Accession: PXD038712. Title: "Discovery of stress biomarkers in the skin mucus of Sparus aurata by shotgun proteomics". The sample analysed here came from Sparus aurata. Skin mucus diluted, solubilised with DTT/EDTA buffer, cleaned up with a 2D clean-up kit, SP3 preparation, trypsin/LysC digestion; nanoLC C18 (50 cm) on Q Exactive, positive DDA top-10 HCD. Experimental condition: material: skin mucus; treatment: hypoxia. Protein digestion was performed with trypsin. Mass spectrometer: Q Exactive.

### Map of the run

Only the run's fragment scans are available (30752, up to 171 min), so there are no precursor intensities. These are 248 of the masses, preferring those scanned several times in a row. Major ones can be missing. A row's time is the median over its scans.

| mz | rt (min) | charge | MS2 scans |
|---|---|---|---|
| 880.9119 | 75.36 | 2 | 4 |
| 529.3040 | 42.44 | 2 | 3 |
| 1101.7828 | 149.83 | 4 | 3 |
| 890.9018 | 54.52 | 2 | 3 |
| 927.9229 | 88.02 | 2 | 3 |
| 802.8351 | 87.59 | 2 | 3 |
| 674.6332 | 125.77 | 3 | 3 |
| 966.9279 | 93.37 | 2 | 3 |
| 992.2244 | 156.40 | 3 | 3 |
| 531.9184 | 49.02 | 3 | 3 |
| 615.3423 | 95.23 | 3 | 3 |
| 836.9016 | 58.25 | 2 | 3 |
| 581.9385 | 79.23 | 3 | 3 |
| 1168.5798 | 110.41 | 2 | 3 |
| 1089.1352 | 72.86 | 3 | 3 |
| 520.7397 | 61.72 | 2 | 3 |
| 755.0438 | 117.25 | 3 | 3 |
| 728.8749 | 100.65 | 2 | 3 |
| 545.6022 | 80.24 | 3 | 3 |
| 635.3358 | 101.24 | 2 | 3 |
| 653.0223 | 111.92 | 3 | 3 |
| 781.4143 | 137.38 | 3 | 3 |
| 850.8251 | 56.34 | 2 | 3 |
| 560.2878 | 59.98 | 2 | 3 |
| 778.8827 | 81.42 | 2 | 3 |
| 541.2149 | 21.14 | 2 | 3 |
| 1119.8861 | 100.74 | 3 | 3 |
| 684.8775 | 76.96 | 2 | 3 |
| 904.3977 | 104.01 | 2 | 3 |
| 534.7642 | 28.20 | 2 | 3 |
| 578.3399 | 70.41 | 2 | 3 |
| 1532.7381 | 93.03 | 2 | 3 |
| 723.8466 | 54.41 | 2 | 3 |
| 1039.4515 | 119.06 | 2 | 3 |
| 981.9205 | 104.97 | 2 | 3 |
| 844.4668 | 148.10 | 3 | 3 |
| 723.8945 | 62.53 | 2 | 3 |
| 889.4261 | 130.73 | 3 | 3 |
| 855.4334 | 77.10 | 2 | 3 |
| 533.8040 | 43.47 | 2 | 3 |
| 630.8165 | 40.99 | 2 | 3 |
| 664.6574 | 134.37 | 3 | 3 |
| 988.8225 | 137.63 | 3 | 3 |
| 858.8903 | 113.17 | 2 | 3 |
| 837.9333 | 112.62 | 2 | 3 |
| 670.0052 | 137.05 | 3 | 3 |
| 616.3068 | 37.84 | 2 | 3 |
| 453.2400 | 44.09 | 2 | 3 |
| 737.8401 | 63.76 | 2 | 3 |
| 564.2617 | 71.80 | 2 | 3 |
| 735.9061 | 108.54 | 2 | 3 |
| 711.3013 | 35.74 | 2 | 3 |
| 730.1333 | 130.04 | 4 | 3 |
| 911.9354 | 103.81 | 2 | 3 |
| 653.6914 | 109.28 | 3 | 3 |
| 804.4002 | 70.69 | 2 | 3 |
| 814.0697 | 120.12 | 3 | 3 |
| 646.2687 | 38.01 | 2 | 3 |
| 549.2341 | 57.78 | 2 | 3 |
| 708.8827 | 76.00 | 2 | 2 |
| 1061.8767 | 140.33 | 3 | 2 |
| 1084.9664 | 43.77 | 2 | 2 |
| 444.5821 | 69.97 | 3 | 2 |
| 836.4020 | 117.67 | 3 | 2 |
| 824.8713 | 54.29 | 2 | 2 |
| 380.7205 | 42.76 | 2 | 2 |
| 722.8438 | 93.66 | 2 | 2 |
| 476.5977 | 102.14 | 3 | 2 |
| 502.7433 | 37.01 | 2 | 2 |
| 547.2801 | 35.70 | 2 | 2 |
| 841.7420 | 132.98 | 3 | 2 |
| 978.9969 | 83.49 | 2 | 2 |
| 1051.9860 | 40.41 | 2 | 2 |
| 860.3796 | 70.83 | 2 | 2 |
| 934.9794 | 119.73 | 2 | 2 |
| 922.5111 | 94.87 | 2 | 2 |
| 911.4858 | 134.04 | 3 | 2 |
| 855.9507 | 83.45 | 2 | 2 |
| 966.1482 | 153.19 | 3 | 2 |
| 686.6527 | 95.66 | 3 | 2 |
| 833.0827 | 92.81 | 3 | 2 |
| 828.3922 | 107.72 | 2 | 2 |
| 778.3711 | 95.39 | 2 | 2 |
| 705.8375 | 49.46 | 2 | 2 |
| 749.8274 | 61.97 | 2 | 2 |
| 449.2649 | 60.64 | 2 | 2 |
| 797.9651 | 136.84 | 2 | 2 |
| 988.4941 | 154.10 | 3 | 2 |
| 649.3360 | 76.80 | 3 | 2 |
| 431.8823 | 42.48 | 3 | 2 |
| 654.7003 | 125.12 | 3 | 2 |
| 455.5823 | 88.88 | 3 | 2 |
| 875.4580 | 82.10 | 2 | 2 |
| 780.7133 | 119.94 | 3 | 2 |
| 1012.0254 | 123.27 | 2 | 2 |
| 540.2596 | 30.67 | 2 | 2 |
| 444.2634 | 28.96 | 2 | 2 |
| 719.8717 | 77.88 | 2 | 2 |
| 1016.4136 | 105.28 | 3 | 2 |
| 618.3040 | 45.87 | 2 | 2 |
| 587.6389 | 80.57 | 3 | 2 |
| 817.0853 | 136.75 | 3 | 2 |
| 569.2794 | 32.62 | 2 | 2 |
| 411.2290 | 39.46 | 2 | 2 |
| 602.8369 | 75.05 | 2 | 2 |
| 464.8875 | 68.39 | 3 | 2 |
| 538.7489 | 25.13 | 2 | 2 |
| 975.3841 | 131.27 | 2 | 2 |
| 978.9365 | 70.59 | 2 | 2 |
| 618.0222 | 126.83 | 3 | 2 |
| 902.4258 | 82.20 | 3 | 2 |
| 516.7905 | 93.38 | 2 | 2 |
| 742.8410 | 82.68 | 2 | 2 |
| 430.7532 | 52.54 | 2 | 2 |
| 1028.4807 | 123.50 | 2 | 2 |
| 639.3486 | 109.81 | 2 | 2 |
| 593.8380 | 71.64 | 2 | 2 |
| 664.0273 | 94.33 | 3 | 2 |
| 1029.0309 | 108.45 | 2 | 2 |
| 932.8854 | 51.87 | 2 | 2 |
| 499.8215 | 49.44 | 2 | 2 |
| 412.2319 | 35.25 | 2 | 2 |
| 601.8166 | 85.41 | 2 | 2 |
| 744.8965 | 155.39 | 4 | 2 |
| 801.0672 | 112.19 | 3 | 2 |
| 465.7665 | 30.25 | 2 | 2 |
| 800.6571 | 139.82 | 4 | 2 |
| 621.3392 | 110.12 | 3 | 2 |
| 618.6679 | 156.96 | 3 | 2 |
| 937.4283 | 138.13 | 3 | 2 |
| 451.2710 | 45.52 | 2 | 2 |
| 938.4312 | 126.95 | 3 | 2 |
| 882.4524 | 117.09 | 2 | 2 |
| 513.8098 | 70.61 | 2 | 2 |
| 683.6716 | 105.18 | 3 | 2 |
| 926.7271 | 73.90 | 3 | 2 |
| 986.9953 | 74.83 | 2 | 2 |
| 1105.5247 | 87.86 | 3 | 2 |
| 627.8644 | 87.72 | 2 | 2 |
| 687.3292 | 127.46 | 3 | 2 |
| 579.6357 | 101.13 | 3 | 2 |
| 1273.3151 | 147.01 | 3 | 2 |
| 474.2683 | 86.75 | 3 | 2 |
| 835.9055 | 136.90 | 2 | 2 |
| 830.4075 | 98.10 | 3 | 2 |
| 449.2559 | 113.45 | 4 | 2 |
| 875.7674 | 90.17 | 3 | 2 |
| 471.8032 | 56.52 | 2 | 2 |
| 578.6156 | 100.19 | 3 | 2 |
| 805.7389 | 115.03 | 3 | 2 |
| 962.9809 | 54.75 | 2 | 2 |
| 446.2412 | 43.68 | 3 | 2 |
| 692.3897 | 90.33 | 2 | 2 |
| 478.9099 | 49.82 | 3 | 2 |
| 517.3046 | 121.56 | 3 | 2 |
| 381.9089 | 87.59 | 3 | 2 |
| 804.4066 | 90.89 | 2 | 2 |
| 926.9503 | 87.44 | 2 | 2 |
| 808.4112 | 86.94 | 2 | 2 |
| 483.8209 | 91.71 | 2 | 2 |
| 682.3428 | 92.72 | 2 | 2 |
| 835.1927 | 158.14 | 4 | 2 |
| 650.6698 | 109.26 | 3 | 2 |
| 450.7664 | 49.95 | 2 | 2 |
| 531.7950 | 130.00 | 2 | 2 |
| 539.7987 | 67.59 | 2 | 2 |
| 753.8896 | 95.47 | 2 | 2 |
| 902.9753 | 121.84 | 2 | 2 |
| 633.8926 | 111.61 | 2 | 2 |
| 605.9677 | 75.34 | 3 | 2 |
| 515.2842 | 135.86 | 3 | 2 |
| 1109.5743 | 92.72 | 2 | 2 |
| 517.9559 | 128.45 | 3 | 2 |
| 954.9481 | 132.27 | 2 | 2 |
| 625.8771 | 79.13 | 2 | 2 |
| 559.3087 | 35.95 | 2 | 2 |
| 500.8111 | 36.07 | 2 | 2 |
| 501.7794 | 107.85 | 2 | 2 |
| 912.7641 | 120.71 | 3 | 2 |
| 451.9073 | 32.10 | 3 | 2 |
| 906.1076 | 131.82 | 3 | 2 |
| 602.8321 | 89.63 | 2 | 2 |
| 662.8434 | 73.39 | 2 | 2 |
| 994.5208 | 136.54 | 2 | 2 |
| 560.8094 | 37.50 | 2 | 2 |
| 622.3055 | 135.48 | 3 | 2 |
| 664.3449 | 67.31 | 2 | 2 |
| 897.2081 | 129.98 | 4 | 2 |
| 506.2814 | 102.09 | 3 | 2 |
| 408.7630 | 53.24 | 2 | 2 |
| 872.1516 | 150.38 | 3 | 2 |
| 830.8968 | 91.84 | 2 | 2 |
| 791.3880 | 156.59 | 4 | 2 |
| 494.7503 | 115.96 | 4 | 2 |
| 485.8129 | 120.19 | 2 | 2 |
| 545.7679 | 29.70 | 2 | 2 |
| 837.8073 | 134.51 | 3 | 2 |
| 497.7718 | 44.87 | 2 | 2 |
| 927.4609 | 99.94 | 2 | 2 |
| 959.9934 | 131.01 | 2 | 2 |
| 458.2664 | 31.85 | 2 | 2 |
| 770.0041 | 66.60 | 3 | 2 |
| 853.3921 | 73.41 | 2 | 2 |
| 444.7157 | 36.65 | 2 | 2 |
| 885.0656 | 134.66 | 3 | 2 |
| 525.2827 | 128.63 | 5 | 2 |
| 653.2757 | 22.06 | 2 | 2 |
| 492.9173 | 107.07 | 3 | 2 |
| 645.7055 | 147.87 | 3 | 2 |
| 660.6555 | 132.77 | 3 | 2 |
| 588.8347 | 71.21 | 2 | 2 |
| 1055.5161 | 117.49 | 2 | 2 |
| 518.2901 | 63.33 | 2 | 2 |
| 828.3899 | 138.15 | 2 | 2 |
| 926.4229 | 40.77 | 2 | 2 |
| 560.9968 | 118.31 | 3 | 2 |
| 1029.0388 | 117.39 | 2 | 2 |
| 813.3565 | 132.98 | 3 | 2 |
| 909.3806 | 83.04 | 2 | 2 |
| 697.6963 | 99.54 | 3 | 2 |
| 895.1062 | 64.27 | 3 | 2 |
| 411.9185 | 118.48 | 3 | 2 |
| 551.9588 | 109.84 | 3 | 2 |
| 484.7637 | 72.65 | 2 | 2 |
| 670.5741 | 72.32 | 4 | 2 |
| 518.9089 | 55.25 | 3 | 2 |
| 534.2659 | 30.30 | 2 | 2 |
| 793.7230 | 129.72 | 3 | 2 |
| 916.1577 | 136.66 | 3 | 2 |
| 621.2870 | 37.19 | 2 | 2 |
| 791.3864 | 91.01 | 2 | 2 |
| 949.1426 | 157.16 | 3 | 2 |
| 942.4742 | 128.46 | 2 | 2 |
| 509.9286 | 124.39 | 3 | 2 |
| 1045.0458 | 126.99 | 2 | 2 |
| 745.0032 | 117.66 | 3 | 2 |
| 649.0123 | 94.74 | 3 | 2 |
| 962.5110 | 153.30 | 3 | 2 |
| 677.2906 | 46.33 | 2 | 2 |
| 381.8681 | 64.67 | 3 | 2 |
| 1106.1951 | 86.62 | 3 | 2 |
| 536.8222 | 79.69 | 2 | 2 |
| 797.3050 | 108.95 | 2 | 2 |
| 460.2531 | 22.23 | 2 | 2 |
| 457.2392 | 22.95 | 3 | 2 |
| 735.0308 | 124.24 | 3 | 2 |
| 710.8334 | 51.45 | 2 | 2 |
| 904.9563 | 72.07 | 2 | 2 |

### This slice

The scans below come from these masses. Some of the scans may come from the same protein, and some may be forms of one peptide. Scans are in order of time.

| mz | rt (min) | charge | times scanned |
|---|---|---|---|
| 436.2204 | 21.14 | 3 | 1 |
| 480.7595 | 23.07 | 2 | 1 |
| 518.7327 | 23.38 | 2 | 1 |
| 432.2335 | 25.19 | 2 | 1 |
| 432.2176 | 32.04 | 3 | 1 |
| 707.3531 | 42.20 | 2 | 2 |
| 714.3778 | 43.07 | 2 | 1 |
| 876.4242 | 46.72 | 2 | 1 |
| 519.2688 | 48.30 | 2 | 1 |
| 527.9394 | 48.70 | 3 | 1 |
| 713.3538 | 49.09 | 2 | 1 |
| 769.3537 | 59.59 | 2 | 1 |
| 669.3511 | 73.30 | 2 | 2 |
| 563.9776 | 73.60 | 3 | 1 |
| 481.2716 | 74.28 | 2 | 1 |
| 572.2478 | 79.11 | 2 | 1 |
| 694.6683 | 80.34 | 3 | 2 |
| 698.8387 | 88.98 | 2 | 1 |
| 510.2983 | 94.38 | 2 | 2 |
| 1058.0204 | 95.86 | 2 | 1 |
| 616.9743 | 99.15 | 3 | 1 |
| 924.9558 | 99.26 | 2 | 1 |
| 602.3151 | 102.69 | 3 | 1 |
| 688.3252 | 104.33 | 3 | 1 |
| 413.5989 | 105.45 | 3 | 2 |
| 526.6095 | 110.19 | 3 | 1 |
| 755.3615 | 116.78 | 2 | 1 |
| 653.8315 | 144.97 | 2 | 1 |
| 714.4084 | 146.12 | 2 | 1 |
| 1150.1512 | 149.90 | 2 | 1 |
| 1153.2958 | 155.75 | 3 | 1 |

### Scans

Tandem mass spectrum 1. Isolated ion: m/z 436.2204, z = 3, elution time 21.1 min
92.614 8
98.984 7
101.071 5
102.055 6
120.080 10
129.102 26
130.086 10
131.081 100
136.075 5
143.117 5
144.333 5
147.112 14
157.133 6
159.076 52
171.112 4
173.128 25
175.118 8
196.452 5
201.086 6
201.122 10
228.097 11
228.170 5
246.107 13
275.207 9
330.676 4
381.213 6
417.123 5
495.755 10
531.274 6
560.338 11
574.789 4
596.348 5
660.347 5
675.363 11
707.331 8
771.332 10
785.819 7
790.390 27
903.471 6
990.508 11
Fragment ions:
* 147.11 = y1
* 275.21 = y2
* 560.34 = y5
* 675.36 = y6
* 790.39 = y7
* 903.47 = y8
* 990.51 = y9
* 495.76 = y9++
* 531.27 = y10++
* 574.79 = y11++
* 159.08 = b2
* 246.11 = b3
* 129.10 = y1-H2O
* 130.09 = y1-NH3
* 228.10 = b3-H2O
* 131.08 = a2
* 173.13 = int SL-CO
* 201.12 = int SL
* 228.17 = int VK
* 417.12 = int DDGE
* 102.06 = imm(E)
Putative IDs:
1. SASASLDDGEVKK (confidence 99%)
Source protein: VAMP associated protein B and C (VAPB, A0A671VWK3)

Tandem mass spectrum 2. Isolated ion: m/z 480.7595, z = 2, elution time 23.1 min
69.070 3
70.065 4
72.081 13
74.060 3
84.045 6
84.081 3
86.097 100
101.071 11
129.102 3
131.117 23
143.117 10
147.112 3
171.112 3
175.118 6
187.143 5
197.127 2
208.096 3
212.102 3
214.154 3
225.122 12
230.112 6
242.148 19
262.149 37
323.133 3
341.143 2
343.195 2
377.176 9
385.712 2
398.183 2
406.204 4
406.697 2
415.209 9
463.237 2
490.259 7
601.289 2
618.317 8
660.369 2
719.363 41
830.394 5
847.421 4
Fragment ions:
* 175.12 = y1
* 262.15 = y2
* 377.18 = y3
* 490.26 = y4
* 618.32 = y5
* 719.36 = y6
* 847.42 = y7
* 242.15 = b2
* 343.20 = b3
* 601.29 = y5-NH3
* 830.39 = y7-NH3
* 415.21 = y7-H2O++
* 225.12 = b2-NH3
* 214.15 = a2
* 212.10 = int QT-H2O
* 230.11 = int QT
* 74.06 = imm(T)
* 84.05 = imm(Q-NH3)
* 86.10 = imm(L/I)
* 101.07 = imm(Q)
Putative IDs:
1. IQTQIDSR (confidence 99%)
Source protein: Desmoplakin (DSP, A0A671Y523)

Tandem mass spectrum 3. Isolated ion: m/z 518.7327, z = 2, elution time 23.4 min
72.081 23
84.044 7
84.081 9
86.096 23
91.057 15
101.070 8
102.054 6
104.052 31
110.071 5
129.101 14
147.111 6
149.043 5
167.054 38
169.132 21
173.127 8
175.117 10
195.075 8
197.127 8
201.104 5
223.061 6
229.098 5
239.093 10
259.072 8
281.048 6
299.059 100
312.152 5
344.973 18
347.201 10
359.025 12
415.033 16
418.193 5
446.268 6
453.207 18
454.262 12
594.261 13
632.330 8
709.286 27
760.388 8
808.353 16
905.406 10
Fragment ions:
* 175.12 = y1
* 594.26 = y5
* 709.29 = y6
* 808.35 = y7
* 905.41 = y8
* 453.21 = y8++
* 229.10 = b2
* 201.10 = a2
* 312.15 = int PVD
* 72.08 = imm(V)
* 104.05 = imm(M)
Putative IDs:
1. MPVDTAC[+57.0215]SR (confidence 99%)
Source protein: Desmoplakin (DSP, A0A671Y523)

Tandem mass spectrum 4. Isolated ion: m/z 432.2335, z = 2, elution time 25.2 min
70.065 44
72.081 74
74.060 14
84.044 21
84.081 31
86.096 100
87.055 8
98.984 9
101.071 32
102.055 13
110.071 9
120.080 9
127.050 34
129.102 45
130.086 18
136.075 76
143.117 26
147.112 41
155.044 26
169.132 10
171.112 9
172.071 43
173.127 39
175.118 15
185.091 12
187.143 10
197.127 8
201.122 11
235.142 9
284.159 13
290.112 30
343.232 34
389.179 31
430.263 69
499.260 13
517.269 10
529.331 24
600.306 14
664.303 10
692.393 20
Fragment ions:
* 147.11 = y1
* 343.23 = y3
* 430.26 = y4
* 529.33 = y5
* 692.39 = y6
* 172.07 = b2
* 129.10 = y1-H2O
* 130.09 = y1-NH3
* 155.04 = b2-NH3
* 169.13 = int PV-CO
* 185.09 = int SP
* 197.13 = int PV
* 284.16 = int VSP
* 70.07 = imm(P)
* 72.08 = imm(V)
* 84.08 = imm(K-NH3)
* 87.06 = imm(N)
* 136.08 = imm(Y)
Putative IDs:
1. GNYVSPVK (confidence 99%)
Source protein: Pro-cathepsin H (CTSH, A0A671XIB6)

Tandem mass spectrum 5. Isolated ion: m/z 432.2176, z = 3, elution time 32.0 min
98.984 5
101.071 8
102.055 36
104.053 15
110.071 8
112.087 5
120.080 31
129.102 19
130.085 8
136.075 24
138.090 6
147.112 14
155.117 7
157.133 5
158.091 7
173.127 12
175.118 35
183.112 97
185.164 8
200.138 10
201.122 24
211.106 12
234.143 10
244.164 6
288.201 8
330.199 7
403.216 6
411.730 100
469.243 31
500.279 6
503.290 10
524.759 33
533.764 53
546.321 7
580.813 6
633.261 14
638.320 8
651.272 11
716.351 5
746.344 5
Fragment ions:
* 175.12 = y1
* 288.20 = y2
* 503.29 = y4
* 330.20 = y5++
* 411.73 = y6++
* 469.24 = y7++
* 533.76 = y8++
* 158.09 = y1-NH3
* 403.22 = y6-NH3++
* 524.76 = y8-H2O++
* 211.11 = b2-H2O
* 102.06 = a1
* 201.12 = a2
* 112.09 = imm(R-NH3)
* 136.08 = imm(Y)
Putative IDs:
1. EVEDYRNTLR (confidence 99%)
Source protein: Desmoplakin (DSP, A0A671Y523)

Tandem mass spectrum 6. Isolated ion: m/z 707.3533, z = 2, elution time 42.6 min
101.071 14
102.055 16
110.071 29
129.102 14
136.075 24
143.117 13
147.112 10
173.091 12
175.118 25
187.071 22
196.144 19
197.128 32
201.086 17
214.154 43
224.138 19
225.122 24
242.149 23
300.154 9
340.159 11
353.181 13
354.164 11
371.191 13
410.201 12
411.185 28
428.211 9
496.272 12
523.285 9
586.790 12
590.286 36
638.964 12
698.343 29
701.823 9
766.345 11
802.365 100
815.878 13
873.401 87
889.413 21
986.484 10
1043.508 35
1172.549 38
Fragment ions:
* 175.12 = y1
* 590.29 = y5
* 802.37 = y7
* 873.40 = y8
* 986.48 = y9
* 1043.51 = y10
* 1172.55 = y11
* 242.15 = b2
* 371.19 = b3
* 428.21 = b4
* 224.14 = b2-H2O
* 225.12 = b2-NH3
* 353.18 = b3-H2O
* 354.16 = b3-NH3
* 410.20 = b4-H2O
* 411.19 = b4-NH3
* 523.29 = b5-H2O
* 101.07 = a1
* 214.15 = a2
* 698.34 = precursor-H2O++
* 187.07 = int EG
* 300.15 = int LEG
* 102.06 = imm(E)
Putative IDs:
1. QLEGIAPDSEQAR (confidence 99%)
Source protein: Desmoplakin (DSP, A0A671Y523)

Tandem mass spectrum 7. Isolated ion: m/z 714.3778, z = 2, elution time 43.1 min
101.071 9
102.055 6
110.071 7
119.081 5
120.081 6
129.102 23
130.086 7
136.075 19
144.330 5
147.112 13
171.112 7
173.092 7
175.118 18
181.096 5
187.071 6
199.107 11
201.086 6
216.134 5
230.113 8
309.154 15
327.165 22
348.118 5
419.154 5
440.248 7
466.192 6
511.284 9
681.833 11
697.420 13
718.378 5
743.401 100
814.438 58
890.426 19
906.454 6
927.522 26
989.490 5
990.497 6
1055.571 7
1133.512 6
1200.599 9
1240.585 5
Fragment ions:
* 175.12 = y1
* 743.40 = y7
* 814.44 = y8
* 927.52 = y9
* 1055.57 = y10
* 171.11 = int PT-CO
* 181.10 = int PT-H2O
* 199.11 = int PT
* 230.11 = int TQ
* 309.15 = int PTQ-H2O
* 327.17 = int PTQ
* 440.25 = int PTQL
* 511.28 = int PTQLA
* 101.07 = imm(Q)
Putative IDs:
1. SSPTQLAPSSPTVR (confidence 90%)
Source protein: Desmoplakin (DSP, A0A671Y523)

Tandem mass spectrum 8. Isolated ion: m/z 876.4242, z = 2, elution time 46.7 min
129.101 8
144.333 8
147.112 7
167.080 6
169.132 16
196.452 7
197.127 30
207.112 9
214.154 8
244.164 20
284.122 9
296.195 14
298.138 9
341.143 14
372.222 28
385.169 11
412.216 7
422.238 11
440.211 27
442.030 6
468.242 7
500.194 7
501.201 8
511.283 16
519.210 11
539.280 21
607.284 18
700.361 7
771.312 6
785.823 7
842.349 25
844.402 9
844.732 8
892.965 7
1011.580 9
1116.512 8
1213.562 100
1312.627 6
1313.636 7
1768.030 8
Fragment ions:
* 147.11 = y1
* 372.22 = y4
* 700.36 = y8
* 1116.51 = y12
* 1213.56 = y13
* 607.28 = y13++
* 1312.63 = y14
* 341.14 = b4
* 440.21 = b5
* 539.28 = b6
* 129.10 = y1-H2O
* 412.22 = a5
* 511.28 = a6
* 169.13 = int PV-CO
* 197.13 = int PV
* 284.12 = int DAP
* 296.20 = int PVV
* 385.17 = int PGET
* 1313.64 = y14 isotope
Putative IDs:
1. GDAPVVPGETEGEAAPAGK (confidence 90%)
Source protein: WD repeat-containing protein 3 (WDR3, A0A671UHH1)

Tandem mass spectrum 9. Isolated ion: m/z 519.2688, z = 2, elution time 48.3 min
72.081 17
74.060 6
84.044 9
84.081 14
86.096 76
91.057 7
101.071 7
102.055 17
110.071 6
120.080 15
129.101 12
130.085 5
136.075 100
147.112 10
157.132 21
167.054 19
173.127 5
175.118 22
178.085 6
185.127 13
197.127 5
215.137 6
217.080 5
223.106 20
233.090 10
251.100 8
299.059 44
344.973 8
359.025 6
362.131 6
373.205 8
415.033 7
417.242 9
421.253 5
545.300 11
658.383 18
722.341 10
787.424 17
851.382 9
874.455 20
Fragment ions:
* 175.12 = y1
* 417.24 = y3
* 545.30 = y4
* 658.38 = y5
* 787.42 = y6
* 874.46 = y7
* 251.10 = b2
* 233.09 = b2-H2O
* 362.13 = b3-H2O
* 223.11 = a2
* 217.08 = int SE
* 84.04 = imm(E-H2O)
* 86.10 = imm(L/I)
* 101.07 = imm(Q)
* 102.06 = imm(E)
* 136.08 = imm(Y)
Putative IDs:
1. YSELQLER (confidence 99%)
Source protein: Desmoplakin (DSP, A0A671Y523)

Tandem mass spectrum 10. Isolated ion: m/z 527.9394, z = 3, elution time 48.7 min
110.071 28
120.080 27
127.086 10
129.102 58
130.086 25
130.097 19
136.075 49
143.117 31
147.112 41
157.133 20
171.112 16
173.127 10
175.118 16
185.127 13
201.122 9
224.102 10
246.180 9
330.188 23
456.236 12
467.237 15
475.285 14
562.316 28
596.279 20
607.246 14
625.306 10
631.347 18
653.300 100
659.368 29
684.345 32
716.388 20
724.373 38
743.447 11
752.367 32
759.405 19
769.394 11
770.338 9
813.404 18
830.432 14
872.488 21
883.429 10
Fragment ions:
* 147.11 = y1
* 246.18 = y2
* 475.29 = y4
* 562.32 = y5
* 659.37 = y6
* 330.19 = y6++
* 716.39 = y7
* 830.43 = y8
* 467.24 = b3
* 596.28 = b4
* 653.30 = b5
* 752.37 = b6
* 129.10 = y1-H2O
* 130.09 = y1-NH3
* 813.40 = y8-NH3
* 625.31 = a5
* 724.37 = a6
* 120.08 = imm(F)
* 136.08 = imm(Y)
Putative IDs:
1. RFYEGVNGPSTQVK (confidence 99%)
Source protein: Eukaryotic translation elongation factor 1 delta a (guanine nucleotide exchange protein) (eef1da, A0A671VK19)

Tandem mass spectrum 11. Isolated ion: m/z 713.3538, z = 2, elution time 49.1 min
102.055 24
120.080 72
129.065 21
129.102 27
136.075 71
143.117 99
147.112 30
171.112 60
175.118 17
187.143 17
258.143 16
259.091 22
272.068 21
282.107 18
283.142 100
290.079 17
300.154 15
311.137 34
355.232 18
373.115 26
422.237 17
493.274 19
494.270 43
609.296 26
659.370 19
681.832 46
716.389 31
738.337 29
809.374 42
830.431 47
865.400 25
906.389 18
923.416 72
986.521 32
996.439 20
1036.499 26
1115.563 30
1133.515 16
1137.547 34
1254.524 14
Compared with scan 10, this peptide measures about 156.10 Da lighter. The peaks in common include that scan's y1, y6, y7 and y8. Shifted by that mass: scan 10's b3 to 311.14 (b2 here).
Fragment ions:
* 147.11 = y1
* 659.37 = y6
* 716.39 = y7
* 830.43 = y8
* 986.52 = y10
* 1115.56 = y11
* 311.14 = b2
* 129.10 = y1-H2O
* 283.14 = a2
* 102.06 = imm(E)
* 120.08 = imm(F)
* 136.08 = imm(Y)
Putative IDs:
1. FYEGVNGPSTQVK (confidence 99%)
Source protein: Eukaryotic translation elongation factor 1 delta a (guanine nucleotide exchange protein) (eef1da, A0A671VK19)
Likely co-fragmented peptide: AVEEMNEEAFQK [z=2] - b2 171.11, b3 300.15, y3 422.24, y4 493.27, y7 865.40, y8 996.44, y10 1254.52

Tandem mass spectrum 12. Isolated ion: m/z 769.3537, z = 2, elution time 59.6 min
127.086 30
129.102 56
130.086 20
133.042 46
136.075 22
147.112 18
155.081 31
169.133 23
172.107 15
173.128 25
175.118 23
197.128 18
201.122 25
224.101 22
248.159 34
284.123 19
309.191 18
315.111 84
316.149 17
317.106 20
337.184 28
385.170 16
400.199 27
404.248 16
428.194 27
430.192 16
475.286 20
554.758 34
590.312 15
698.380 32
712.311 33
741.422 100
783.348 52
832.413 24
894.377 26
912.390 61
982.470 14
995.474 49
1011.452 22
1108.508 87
Fragment ions:
* 147.11 = y1
* 248.16 = y2
* 712.31 = y6
* 783.35 = y7
* 912.39 = y8
* 1011.45 = y9
* 1108.51 = y10
* 554.76 = y10++
* 201.12 = b2
* 316.15 = b3
* 430.19 = b4
* 129.10 = y1-H2O
* 130.09 = y1-NH3
* 894.38 = y8-H2O
* 173.13 = a2
* 317.11 = int SDN
* 136.08 = imm(Y)
Putative IDs:
1. LSDNPVEAGEDYTK (confidence 99%)
Source protein: Ribonuclease H2 subunit B (RNASEH2B, A0A671V3P3)
Likely co-fragmented peptide: GPC[+57.0215]IIYNQDAGVTK [z=2] - b2 155.08, b3 315.11, y4 404.25, b4 428.19, y5 475.29, y6 590.31, y8 832.41, y9 995.47

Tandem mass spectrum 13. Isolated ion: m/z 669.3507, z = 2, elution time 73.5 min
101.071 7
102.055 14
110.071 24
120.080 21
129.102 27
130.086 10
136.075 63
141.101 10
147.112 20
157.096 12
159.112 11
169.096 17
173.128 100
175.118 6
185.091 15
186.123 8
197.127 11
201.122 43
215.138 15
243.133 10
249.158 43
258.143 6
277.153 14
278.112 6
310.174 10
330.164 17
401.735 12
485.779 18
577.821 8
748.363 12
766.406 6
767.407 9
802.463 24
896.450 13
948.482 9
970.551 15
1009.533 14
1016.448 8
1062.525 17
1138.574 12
Fragment ions:
* 147.11 = y1
* 310.17 = y2
* 766.41 = y6
* 201.12 = b2
* 330.16 = b3
* 129.10 = y1-H2O
* 130.09 = y1-NH3
* 173.13 = a2
* 101.07 = imm(Q)
* 102.06 = imm(E)
* 136.08 = imm(Y)
Putative IDs:
1. SLELENQTLYK (confidence 99%)
Source protein: Eukaryotic translation elongation factor 1 delta a (guanine nucleotide exchange protein) (eef1da, A0A671VK19)

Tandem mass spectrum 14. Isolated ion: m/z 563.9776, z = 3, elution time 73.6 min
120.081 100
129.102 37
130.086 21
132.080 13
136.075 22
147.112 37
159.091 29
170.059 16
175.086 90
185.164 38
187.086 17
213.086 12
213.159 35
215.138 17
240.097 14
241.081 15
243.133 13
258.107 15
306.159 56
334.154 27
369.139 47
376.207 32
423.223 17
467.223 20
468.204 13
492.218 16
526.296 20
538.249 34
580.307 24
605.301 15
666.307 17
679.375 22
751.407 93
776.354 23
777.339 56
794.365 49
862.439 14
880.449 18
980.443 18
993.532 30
Fragment ions:
* 147.11 = y1
* 526.30 = y4
* 751.41 = y6
* 376.21 = y6++
* 880.45 = y7
* 993.53 = y8
* 258.11 = b2
* 129.10 = y1-H2O
* 130.09 = y1-NH3
* 862.44 = y7-H2O
* 240.10 = b2-H2O
* 241.08 = b2-NH3
* 369.14 = b3-NH3
* 467.22 = b4-H2O
* 468.20 = b4-NH3
* 580.31 = b5-H2O
* 679.38 = b6-H2O
* 492.22 = int EPQH
* 605.30 = int PQHEL
Putative IDs:
1. QEQVLVLEPQHELK (confidence 90%)
Source protein: VAMP associated protein B and C (VAPB, A0A671VWK3)
Likely co-fragmented peptide: FWQQDFEK [z=2] - b2 334.15, y3 423.22, y4 538.25, y5 666.31, y6 794.37, y7 980.44

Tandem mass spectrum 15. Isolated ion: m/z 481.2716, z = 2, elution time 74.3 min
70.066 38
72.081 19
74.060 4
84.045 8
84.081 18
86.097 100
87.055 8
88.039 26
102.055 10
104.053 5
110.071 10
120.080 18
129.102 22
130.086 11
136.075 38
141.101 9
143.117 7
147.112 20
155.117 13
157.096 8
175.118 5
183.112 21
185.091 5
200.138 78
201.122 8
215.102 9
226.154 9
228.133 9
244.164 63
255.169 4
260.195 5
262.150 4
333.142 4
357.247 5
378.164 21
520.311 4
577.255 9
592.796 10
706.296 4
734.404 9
Fragment ions:
* 147.11 = y1
* 244.16 = y2
* 357.25 = y3
* 520.31 = y4
* 734.40 = y6
* 228.13 = b2
* 129.10 = y1-H2O
* 130.09 = y1-NH3
* 226.15 = y2-H2O
* 87.06 = a1
* 200.14 = a2
* 215.10 = int DV
* 378.16 = int DVY
* 70.07 = imm(P)
* 72.08 = imm(V)
* 84.08 = imm(K-NH3)
* 86.10 = imm(L/I)
* 88.04 = imm(D)
* 136.08 = imm(Y)
Putative IDs:
1. NIDVYIPK (confidence 99%)
Source protein: Desmoplakin (DSP, A0A671Y523)

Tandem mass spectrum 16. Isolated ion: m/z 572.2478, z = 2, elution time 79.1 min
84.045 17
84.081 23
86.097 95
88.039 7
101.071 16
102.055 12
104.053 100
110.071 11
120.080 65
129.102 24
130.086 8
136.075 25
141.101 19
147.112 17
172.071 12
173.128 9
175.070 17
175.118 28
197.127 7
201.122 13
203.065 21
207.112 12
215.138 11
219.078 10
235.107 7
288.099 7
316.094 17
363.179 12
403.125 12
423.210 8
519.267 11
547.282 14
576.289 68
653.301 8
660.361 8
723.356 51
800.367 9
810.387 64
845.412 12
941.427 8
Fragment ions:
* 175.12 = y1
* 363.18 = y3
* 519.27 = y5
* 576.29 = y6
* 723.36 = y7
* 810.39 = y8
* 941.43 = y9
* 203.07 = b2
* 316.09 = b3-H2O
* 403.13 = b4-H2O
* 88.04 = a1
* 175.07 = a2
* 207.11 = int SF-CO
* 219.08 = int SM
* 235.11 = int SF
* 104.05 = imm(M)
* 120.08 = imm(F)
Putative IDs:
1. DSMSFGGVGMR (confidence 99%)
Source protein: Hyaluronan and proteoglycan link protein 1a (hapln1, A0A671YB31)

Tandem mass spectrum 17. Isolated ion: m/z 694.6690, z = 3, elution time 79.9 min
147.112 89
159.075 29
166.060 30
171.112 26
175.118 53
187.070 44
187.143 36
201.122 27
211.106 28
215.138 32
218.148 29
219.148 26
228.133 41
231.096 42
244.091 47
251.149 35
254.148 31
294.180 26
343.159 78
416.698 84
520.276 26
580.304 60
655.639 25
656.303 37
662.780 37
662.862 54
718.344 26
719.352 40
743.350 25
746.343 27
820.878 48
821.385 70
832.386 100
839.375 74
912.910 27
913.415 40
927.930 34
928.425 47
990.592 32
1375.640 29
Fragment ions:
* 175.12 = y1
* 580.30 = y4
* 832.39 = y6
* 416.70 = y6++
* 1375.64 = y11
* 820.88 = y13++
* 927.93 = y15++
* 228.13 = b2
* 343.16 = b3
* 743.35 = y12-H2O++
* 211.11 = b2-NH3
* 821.39 = y13++ isotope
* 928.43 = y15++ isotope
Putative IDs:
1. VQDVHQDLDSIHDEYLR (confidence 90%)
Source protein: Desmoplakin (DSP, A0A671Y523)

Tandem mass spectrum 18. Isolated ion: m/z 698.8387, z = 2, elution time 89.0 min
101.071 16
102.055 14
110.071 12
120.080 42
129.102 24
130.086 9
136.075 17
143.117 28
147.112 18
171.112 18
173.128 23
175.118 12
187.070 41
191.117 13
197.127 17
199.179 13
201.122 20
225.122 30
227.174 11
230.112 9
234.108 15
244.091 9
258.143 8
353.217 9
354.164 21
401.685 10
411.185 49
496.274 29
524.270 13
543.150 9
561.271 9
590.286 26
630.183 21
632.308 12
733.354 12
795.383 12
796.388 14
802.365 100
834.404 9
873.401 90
Compared with scan 6, this peptide measures about 17.03 Da lighter. The peaks in common include that scan's y1, y5, y7 and y8. Moved by the same mass: that scan's b2 to 225.12, b3 to 354.16, b4 to 411.19.
Fragment ions:
* 175.12 = y1
* 590.29 = y5
* 802.37 = y7
* 401.69 = y7++
* 873.40 = y8
* 225.12 = b2
* 354.16 = b3
* 411.19 = b4
* 524.27 = b5
* 197.13 = a2
* 496.27 = a5
* 143.12 = int GI-CO
* 171.11 = int GI
* 187.07 = int EG
* 101.07 = imm(Q)
* 102.06 = imm(E)
Putative IDs:
1. [-17.0265]-QLEGIAPDSEQAR (confidence 99%)
Source protein: Desmoplakin (DSP, A0A671Y523)

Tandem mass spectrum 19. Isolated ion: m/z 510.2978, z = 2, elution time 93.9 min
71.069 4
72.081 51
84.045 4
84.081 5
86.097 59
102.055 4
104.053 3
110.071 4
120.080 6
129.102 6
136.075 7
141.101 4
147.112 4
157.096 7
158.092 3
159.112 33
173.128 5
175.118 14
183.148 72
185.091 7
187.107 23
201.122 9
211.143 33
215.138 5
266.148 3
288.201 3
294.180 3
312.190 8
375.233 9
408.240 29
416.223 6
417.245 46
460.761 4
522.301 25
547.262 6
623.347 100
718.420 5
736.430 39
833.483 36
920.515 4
Fragment ions:
* 147.11 = y1
* 833.48 = y7
* 417.25 = y7++
* 920.52 = y8
* 460.76 = y8++
* 187.11 = b2
* 129.10 = y1-H2O
* 159.11 = a2
* 72.08 = imm(V)
* 84.08 = imm(K-NH3)
* 86.10 = imm(L/I)
* 136.08 = imm(Y)
Putative IDs:
1. VSALYKNPK (confidence 80%)
Source protein: Alpha-1,4 glucan phosphorylase (PYGM, A0A671VHS9), if the peptide is right

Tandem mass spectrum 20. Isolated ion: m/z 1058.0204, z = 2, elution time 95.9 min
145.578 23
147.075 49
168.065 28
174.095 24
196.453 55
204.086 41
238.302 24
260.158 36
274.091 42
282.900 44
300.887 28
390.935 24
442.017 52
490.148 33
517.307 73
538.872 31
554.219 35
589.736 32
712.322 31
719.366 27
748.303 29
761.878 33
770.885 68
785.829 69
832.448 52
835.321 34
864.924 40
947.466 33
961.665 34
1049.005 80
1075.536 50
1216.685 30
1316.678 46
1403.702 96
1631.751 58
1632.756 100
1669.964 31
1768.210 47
Fragment ions:
* 517.31 = y4
* 719.37 = y6
* 832.45 = y7
* 947.47 = y8
* 1075.54 = y9
* 1316.68 = y11
* 1403.70 = y12
* 770.89 = y13++
* 864.92 = y15++
* 712.32 = b7
* 761.88 = y13-H2O++
* 1049.01 = precursor-H2O++
Putative IDs:
1. ASLDSTHSQLQDLSDQLTR (confidence 99%)
Source protein: Desmoplakin (DSP, A0A671Y523)

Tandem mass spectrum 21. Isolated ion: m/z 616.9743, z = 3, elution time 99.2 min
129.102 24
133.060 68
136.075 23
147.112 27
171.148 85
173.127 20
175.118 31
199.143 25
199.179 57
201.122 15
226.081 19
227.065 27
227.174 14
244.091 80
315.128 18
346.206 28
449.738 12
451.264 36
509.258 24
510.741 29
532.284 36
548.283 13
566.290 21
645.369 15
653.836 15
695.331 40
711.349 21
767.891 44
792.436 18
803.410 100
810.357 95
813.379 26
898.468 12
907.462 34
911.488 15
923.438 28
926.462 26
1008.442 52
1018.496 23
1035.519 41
Fragment ions:
* 175.12 = y1
* 451.26 = y3
* 566.29 = y4
* 695.33 = y5
* 810.36 = y6
* 923.44 = y7
* 653.84 = y10++
* 711.35 = y11++
* 767.89 = y12++
* 803.41 = y13++
* 244.09 = b2
* 315.13 = b3
* 813.38 = b7
* 926.46 = b8
* 548.28 = y4-H2O
* 226.08 = b2-H2O
* 227.07 = b2-NH3
* 898.47 = a8
* 199.18 = int LI-CO
* 227.17 = int LI
* 136.08 = imm(Y)
Putative IDs:
1. DQALDRNLIDEDLYR (confidence 99%)
Source protein: Desmoplakin (DSP, A0A671Y523)

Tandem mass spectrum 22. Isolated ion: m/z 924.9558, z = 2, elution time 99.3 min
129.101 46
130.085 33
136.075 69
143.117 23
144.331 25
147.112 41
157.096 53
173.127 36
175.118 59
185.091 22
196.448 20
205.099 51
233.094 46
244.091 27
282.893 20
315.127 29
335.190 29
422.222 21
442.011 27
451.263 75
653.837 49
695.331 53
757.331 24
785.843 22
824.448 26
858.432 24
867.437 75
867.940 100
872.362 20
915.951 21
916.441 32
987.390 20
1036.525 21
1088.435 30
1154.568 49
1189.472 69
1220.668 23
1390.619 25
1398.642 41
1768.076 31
Same neutral mass as scan 21, at another charge and at about the same time. Recurring here: scan 21's b2, b3, y1, y3, y5 and y10++.
Fragment ions:
* 175.12 = y1
* 451.26 = y3
* 695.33 = y5
* 1036.53 = y8
* 653.84 = y10++
* 867.44 = y14++
* 244.09 = b2
* 315.13 = b3
* 1154.57 = b10
* 1398.64 = b12
* 858.43 = y14-H2O++
* 915.95 = precursor-H2O++
* 916.44 = precursor-NH3++
* 136.08 = imm(Y)
* 867.94 = y14++ isotope
Putative IDs:
1. DQALDRNLIDEDLYR (confidence 99%)
Source protein: Desmoplakin (DSP, A0A671Y523)
Likely co-fragmented peptide: TMYGLDSGIQSGATTVTTDDGDYSTSK [z=3] - y1 147.11, b2 233.09, y3 335.19, y4 422.22, y7 757.33, y8 872.36, y9 987.39, y10 1088.44, y11 1189.47

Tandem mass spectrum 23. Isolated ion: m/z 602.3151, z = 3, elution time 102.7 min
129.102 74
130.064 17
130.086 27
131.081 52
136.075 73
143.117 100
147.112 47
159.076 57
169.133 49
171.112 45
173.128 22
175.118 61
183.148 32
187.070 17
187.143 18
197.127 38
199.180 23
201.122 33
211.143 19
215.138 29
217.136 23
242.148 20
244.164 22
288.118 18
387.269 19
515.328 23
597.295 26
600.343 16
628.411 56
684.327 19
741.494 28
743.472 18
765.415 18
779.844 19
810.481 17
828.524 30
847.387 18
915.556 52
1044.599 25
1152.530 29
Fragment ions:
* 147.11 = y1
* 597.30 = y5
* 684.33 = y6
* 847.39 = y7
* 1152.53 = y10
* 171.11 = b2
* 242.15 = b3
* 129.10 = y1-H2O
* 130.09 = y1-NH3
* 143.12 = a2
* 136.08 = imm(Y)
Putative IDs:
1. GLATIPVSAFYSPEHSK with an M+1 precursor (confidence 99%)
Source protein: Kynurenine--oxoglutarate transaminase 3 (KYAT1, A0A671W3U3)

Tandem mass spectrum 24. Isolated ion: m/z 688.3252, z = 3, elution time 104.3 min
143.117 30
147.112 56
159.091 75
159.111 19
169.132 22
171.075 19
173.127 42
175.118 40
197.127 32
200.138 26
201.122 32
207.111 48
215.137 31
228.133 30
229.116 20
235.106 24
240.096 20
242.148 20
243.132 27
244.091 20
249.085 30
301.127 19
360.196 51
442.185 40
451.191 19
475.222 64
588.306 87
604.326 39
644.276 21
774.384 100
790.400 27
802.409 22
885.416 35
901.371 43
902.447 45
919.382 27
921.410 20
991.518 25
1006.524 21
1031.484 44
Fragment ions:
* 175.12 = y1
* 360.20 = y3
* 475.22 = y4
* 588.31 = y5
* 774.38 = y6
* 902.45 = y7
* 1031.48 = y8
* 301.13 = b2
* 644.28 = b5
* 919.38 = b8
* 885.42 = y7-NH3
* 901.37 = b8-H2O
* 451.19 = b8-H2O++
* 173.13 = int SL-CO
* 201.12 = int SL
* 215.14 = int LE-CO
* 229.12 = int ID
* 243.13 = int LE
* 159.09 = imm(W)
Putative IDs:
1. HYQQSSTSLEQWIDNAR (confidence 99%)
Source protein: Desmoplakin (DSP, A0A671Y523)

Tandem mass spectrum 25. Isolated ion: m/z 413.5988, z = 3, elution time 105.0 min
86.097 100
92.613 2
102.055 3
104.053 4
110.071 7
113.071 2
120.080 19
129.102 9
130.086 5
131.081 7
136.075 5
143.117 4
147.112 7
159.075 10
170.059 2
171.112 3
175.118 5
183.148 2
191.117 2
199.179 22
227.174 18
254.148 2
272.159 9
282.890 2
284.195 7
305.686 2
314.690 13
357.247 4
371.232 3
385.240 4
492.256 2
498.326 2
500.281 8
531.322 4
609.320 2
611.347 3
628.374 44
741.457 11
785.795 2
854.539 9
Fragment ions:
* 147.11 = y1
* 531.32 = y4
* 628.37 = y5
* 314.69 = y5++
* 741.46 = y6
* 371.23 = y6++
* 854.54 = y7
* 159.08 = b2
* 272.16 = b3
* 385.24 = b4
* 498.33 = b5
* 129.10 = y1-H2O
* 130.09 = y1-NH3
* 611.35 = y5-NH3
* 305.69 = y5-H2O++
* 254.15 = b3-H2O
* 131.08 = a2
* 357.25 = a4
* 143.12 = int GL-CO
* 171.11 = int GL
* 199.18 = int LI-CO
* 227.17 = int LI
* 284.20 = int GLI
* 86.10 = imm(L/I)
Putative IDs:
1. TGLILLPLRDK (confidence 99%)
Source protein: Desmoplakin (DSP, A0A671Y523)

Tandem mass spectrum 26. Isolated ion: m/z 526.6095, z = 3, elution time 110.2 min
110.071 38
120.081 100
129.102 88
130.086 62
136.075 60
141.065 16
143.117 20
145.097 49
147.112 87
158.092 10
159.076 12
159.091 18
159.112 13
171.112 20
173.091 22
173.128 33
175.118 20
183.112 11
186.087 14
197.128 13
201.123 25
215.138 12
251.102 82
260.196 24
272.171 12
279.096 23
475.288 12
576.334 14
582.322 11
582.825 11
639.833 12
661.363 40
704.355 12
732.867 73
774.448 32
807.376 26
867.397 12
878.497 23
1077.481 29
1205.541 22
Fragment ions:
* 147.11 = y1
* 260.20 = y2
* 582.32 = y9++
* 639.83 = y10++
* 704.36 = y11++
* 732.87 = y12++
* 171.11 = b2
* 129.10 = y1-H2O
* 130.09 = y1-NH3
* 143.12 = a2
* 136.08 = imm(Y)
* 582.83 = y9++ isotope
Putative IDs:
1. IGEDYIRDLDQLK (confidence 99%)
Source protein: Alpha-1,4 glucan phosphorylase (PYGM, A0A671VHS9)

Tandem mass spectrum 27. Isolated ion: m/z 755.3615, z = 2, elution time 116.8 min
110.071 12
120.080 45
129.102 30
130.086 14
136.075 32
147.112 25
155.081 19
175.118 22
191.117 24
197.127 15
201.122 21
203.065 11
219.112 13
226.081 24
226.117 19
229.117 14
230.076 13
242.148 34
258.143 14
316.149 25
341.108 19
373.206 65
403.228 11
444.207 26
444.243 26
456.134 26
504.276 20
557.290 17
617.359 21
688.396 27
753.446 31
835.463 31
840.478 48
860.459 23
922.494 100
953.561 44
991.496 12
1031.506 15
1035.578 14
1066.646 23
Fragment ions:
* 147.11 = y1
* 403.23 = y3
* 504.28 = y4
* 617.36 = y5
* 860.46 = y7
* 991.50 = y8
* 219.11 = b2
* 129.10 = y1-H2O
* 130.09 = y1-NH3
* 258.14 = y2-NH3
* 191.12 = a2
* 120.08 = imm(F)
Putative IDs:
1. AFNDAMGWITQQK (confidence 99%)
Source protein: Desmoplakin (DSP, A0A671Y523)
Likely co-fragmented peptide: SDIQLLSPVLAPEK [z=2] - b2 203.07, b3 316.15, y3 373.21, b4 444.21, y4 444.24, b5 557.29, y7 753.45, y8 840.48, y9 953.56, y10 1066.65

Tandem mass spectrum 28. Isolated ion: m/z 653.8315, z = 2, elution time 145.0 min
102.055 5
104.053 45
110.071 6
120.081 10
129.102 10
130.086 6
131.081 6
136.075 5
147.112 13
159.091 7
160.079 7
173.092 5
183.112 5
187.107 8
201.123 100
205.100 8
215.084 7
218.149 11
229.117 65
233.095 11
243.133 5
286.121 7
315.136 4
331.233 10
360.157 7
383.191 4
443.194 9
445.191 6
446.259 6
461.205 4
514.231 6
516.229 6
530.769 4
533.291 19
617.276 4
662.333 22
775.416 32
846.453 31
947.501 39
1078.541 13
Fragment ions:
* 147.11 = y1
* 218.15 = y2
* 331.23 = y3
* 446.26 = y4
* 533.29 = y5
* 662.33 = y6
* 775.42 = y7
* 846.45 = y8
* 947.50 = y9
* 1078.54 = y10
* 229.12 = b2
* 360.16 = b3
* 461.21 = b4
* 129.10 = y1-H2O
* 130.09 = y1-NH3
* 530.77 = y10-H2O++
* 443.19 = b4-H2O
* 514.23 = b5-H2O
* 201.12 = a2
* 173.09 = int TA
* 205.10 = int MT-CO
* 215.08 = int MT-H2O
* 233.10 = int MT
* 243.13 = int LE
* 445.19 = int LESD
* 102.06 = imm(E)
* 104.05 = imm(M)
Putative IDs:
1. DLMTALESDLAK (confidence 99%)
Source protein: Desmoplakin (DSP, A0A671Y523)

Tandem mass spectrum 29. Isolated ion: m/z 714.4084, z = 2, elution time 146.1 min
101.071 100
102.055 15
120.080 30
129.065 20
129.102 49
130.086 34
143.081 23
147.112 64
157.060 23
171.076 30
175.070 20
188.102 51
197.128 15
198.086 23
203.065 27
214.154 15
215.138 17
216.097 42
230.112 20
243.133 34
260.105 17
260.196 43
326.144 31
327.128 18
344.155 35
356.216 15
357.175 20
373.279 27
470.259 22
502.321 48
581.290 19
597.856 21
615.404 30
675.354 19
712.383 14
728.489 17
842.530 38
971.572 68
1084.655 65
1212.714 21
Fragment ions:
* 147.11 = y1
* 260.20 = y2
* 373.28 = y3
* 502.32 = y4
* 615.40 = y5
* 728.49 = y6
* 842.53 = y7
* 971.57 = y8
* 1084.66 = y9
* 1212.71 = y10
* 216.10 = b2
* 344.16 = b3
* 129.10 = y1-H2O
* 130.09 = y1-NH3
* 597.86 = y10-H2O++
* 198.09 = b2-H2O
* 326.14 = b3-H2O
* 327.13 = b3-NH3
* 188.10 = a2
* 215.14 = int LE-CO
* 230.11 = int TQ
* 243.13 = int LE
* 356.22 = int LIE
* 357.18 = int LEN
* 470.26 = int LENL
* 101.07 = imm(Q)
* 102.06 = imm(E)
Putative IDs:
1. NTQLENLIELLK (confidence 99%)
Source protein: Desmoplakin (DSP, A0A671Y523)

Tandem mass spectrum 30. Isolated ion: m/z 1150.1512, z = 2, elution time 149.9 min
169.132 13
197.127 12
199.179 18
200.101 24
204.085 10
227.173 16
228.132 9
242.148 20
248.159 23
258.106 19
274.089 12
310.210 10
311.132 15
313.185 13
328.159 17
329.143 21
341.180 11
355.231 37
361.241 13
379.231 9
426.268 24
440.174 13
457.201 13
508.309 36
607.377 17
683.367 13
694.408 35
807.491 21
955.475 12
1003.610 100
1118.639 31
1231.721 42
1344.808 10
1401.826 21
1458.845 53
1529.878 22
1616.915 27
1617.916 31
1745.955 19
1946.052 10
Fragment ions:
* 248.16 = y2
* 361.24 = y3
* 508.31 = y4
* 607.38 = y5
* 694.41 = y6
* 807.49 = y7
* 1003.61 = y9
* 1118.64 = y10
* 1231.72 = y11
* 1344.81 = y12
* 1401.83 = y13
* 1458.85 = y14
* 1529.88 = y15
* 1616.92 = y16
* 1745.96 = y17
* 227.17 = b2
* 355.23 = b3
* 426.27 = b4
* 683.37 = b6
* 955.48 = b10
* 199.18 = a2
* 169.13 = int PV-CO
* 197.13 = int PV
* 200.10 = int QA
* 228.13 = int GGI
* 242.15 = int LQ
* 258.11 = int QE
* 310.21 = int PVL
* 311.13 = int AQE-H2O
* 313.19 = int LQA
* 328.16 = int QAQ
* 329.14 = int AQE
* 457.20 = int QAQE
* 1617.92 = y16 isotope
Putative IDs:
1. LLQAQESAGGILDPVLSVFLTK (confidence 99%)
Source protein: Desmoplakin (DSP, A0A671Y523)

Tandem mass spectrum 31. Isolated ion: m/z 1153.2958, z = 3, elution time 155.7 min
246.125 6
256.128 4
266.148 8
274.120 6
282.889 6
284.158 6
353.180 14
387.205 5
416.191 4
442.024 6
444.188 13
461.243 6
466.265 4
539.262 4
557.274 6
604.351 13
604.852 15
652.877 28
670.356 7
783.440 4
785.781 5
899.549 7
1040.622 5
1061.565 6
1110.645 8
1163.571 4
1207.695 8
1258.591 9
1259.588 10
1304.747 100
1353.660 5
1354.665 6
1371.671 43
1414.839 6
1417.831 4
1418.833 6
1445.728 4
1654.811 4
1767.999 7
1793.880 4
Fragment ions:
* 899.55 = y9
* 1110.65 = y11
* 1207.70 = y12
* 604.35 = y12++
* 1304.75 = y13
* 652.88 = y13++
* 1417.83 = y14
* 1258.59 = b12
* 1371.67 = b13
* 1654.81 = b16
* 1353.66 = b13-H2O
* 246.13 = int C[+57.0215]L-CO
* 256.13 = int TGP
* 266.15 = int PSV-H2O
* 274.12 = int C[+57.0215]L
* 284.16 = int PSV
* 387.21 = int C[+57.0215]LL
* 444.19 = int PSVC[+57.0215]
* 557.27 = int PSVC[+57.0215]L
* 670.36 = int PSVC[+57.0215]LL
* 604.85 = y12++ isotope
* 1259.59 = b12 isotope
* 1354.67 = b13-H2O isotope
* 1418.83 = y14 isotope
Putative IDs:
1. WLVTGPGGLDMMIPSVC[+57.0215]LLIPPPNPLSIGLATK (confidence 90%)
Source protein: Desmoplakin (DSP, A0A671Y523)

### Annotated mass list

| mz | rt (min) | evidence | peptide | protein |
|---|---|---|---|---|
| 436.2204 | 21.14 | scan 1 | SASASLDDGEVKK | VAPB |
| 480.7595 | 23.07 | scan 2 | IQTQIDSR | DSP |
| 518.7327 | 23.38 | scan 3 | MPVDTAC[+57.0215]SR | DSP |
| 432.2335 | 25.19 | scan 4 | GNYVSPVK | CTSH |
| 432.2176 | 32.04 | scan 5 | EVEDYRNTLR | DSP |
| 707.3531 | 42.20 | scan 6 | QLEGIAPDSEQAR | DSP |
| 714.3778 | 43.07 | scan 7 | SSPTQLAPSSPTVR | DSP |
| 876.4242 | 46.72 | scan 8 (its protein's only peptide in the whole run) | GDAPVVPGETEGEAAPAGK | WDR3 (rests on one peptide) |
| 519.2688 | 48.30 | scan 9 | YSELQLER | DSP |
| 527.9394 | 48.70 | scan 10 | RFYEGVNGPSTQVK | eef1da |
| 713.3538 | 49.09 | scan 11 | FYEGVNGPSTQVK | eef1da |
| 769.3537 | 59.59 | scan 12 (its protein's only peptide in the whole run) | LSDNPVEAGEDYTK | RNASEH2B (rests on one peptide) |
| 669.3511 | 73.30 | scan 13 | SLELENQTLYK | eef1da |
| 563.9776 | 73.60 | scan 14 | QEQVLVLEPQHELK | VAPB |
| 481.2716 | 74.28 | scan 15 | NIDVYIPK | DSP |
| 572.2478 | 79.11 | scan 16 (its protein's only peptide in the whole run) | DSMSFGGVGMR | hapln1 (rests on one peptide) |
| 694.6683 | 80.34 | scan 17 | VQDVHQDLDSIHDEYLR | DSP |
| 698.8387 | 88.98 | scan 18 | [-17.0265]-QLEGIAPDSEQAR | DSP |
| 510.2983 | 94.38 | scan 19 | VSALYKNPK (uncertain) | PYGM, if the peptide is right |
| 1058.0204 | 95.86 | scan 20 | ASLDSTHSQLQDLSDQLTR | DSP |
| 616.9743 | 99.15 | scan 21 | DQALDRNLIDEDLYR | DSP |
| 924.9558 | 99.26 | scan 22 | DQALDRNLIDEDLYR | DSP |
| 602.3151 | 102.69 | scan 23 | GLATIPVSAFYSPEHSK with an M+1 precursor | KYAT1 |
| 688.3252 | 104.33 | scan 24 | HYQQSSTSLEQWIDNAR | DSP |
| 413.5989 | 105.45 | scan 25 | TGLILLPLRDK | DSP |
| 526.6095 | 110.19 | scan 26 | IGEDYIRDLDQLK | PYGM |
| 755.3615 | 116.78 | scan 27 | AFNDAMGWITQQK | DSP |
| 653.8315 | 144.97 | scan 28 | DLMTALESDLAK | DSP |
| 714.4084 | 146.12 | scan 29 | NTQLENLIELLK | DSP |
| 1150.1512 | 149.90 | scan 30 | LLQAQESAGGILDPVLSVFLTK | DSP |
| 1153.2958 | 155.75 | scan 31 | WLVTGPGGLDMMIPSVC[+57.0215]LLIPPPNPLSIGLATK | DSP |

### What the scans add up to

- Scans 1 and 14: 2 peptides of VAMP associated protein B and C (VAPB, A0A671VWK3). These scans cover residues 4-17 and 158-170 of its 247 residues.
- Scans 2, 3, 5, 6, 7, 9, 15, 17, 18, 20, 21, 22, 24, 25, 27, 28, 29, 30 and 31: 17 peptides of Desmoplakin (DSP, A0A671Y523). These scans cover residues 184-196, 301-308, 409-420, 494-526, 712-728, 736-748, 811-820, 831-842, 878-885, 898-914, 1100-1118, 1650-1657, 1912-1920, 1969-2005, 2284-2294 and 2431-2444 of its 2715 residues.
- Scans 10, 11 and 13: 3 peptides of Eukaryotic translation elongation factor 1 delta a (guanine nucleotide exchange protein) (eef1da, A0A671VK19). These scans cover residues 227-240 and 273-283 of its 456 residues.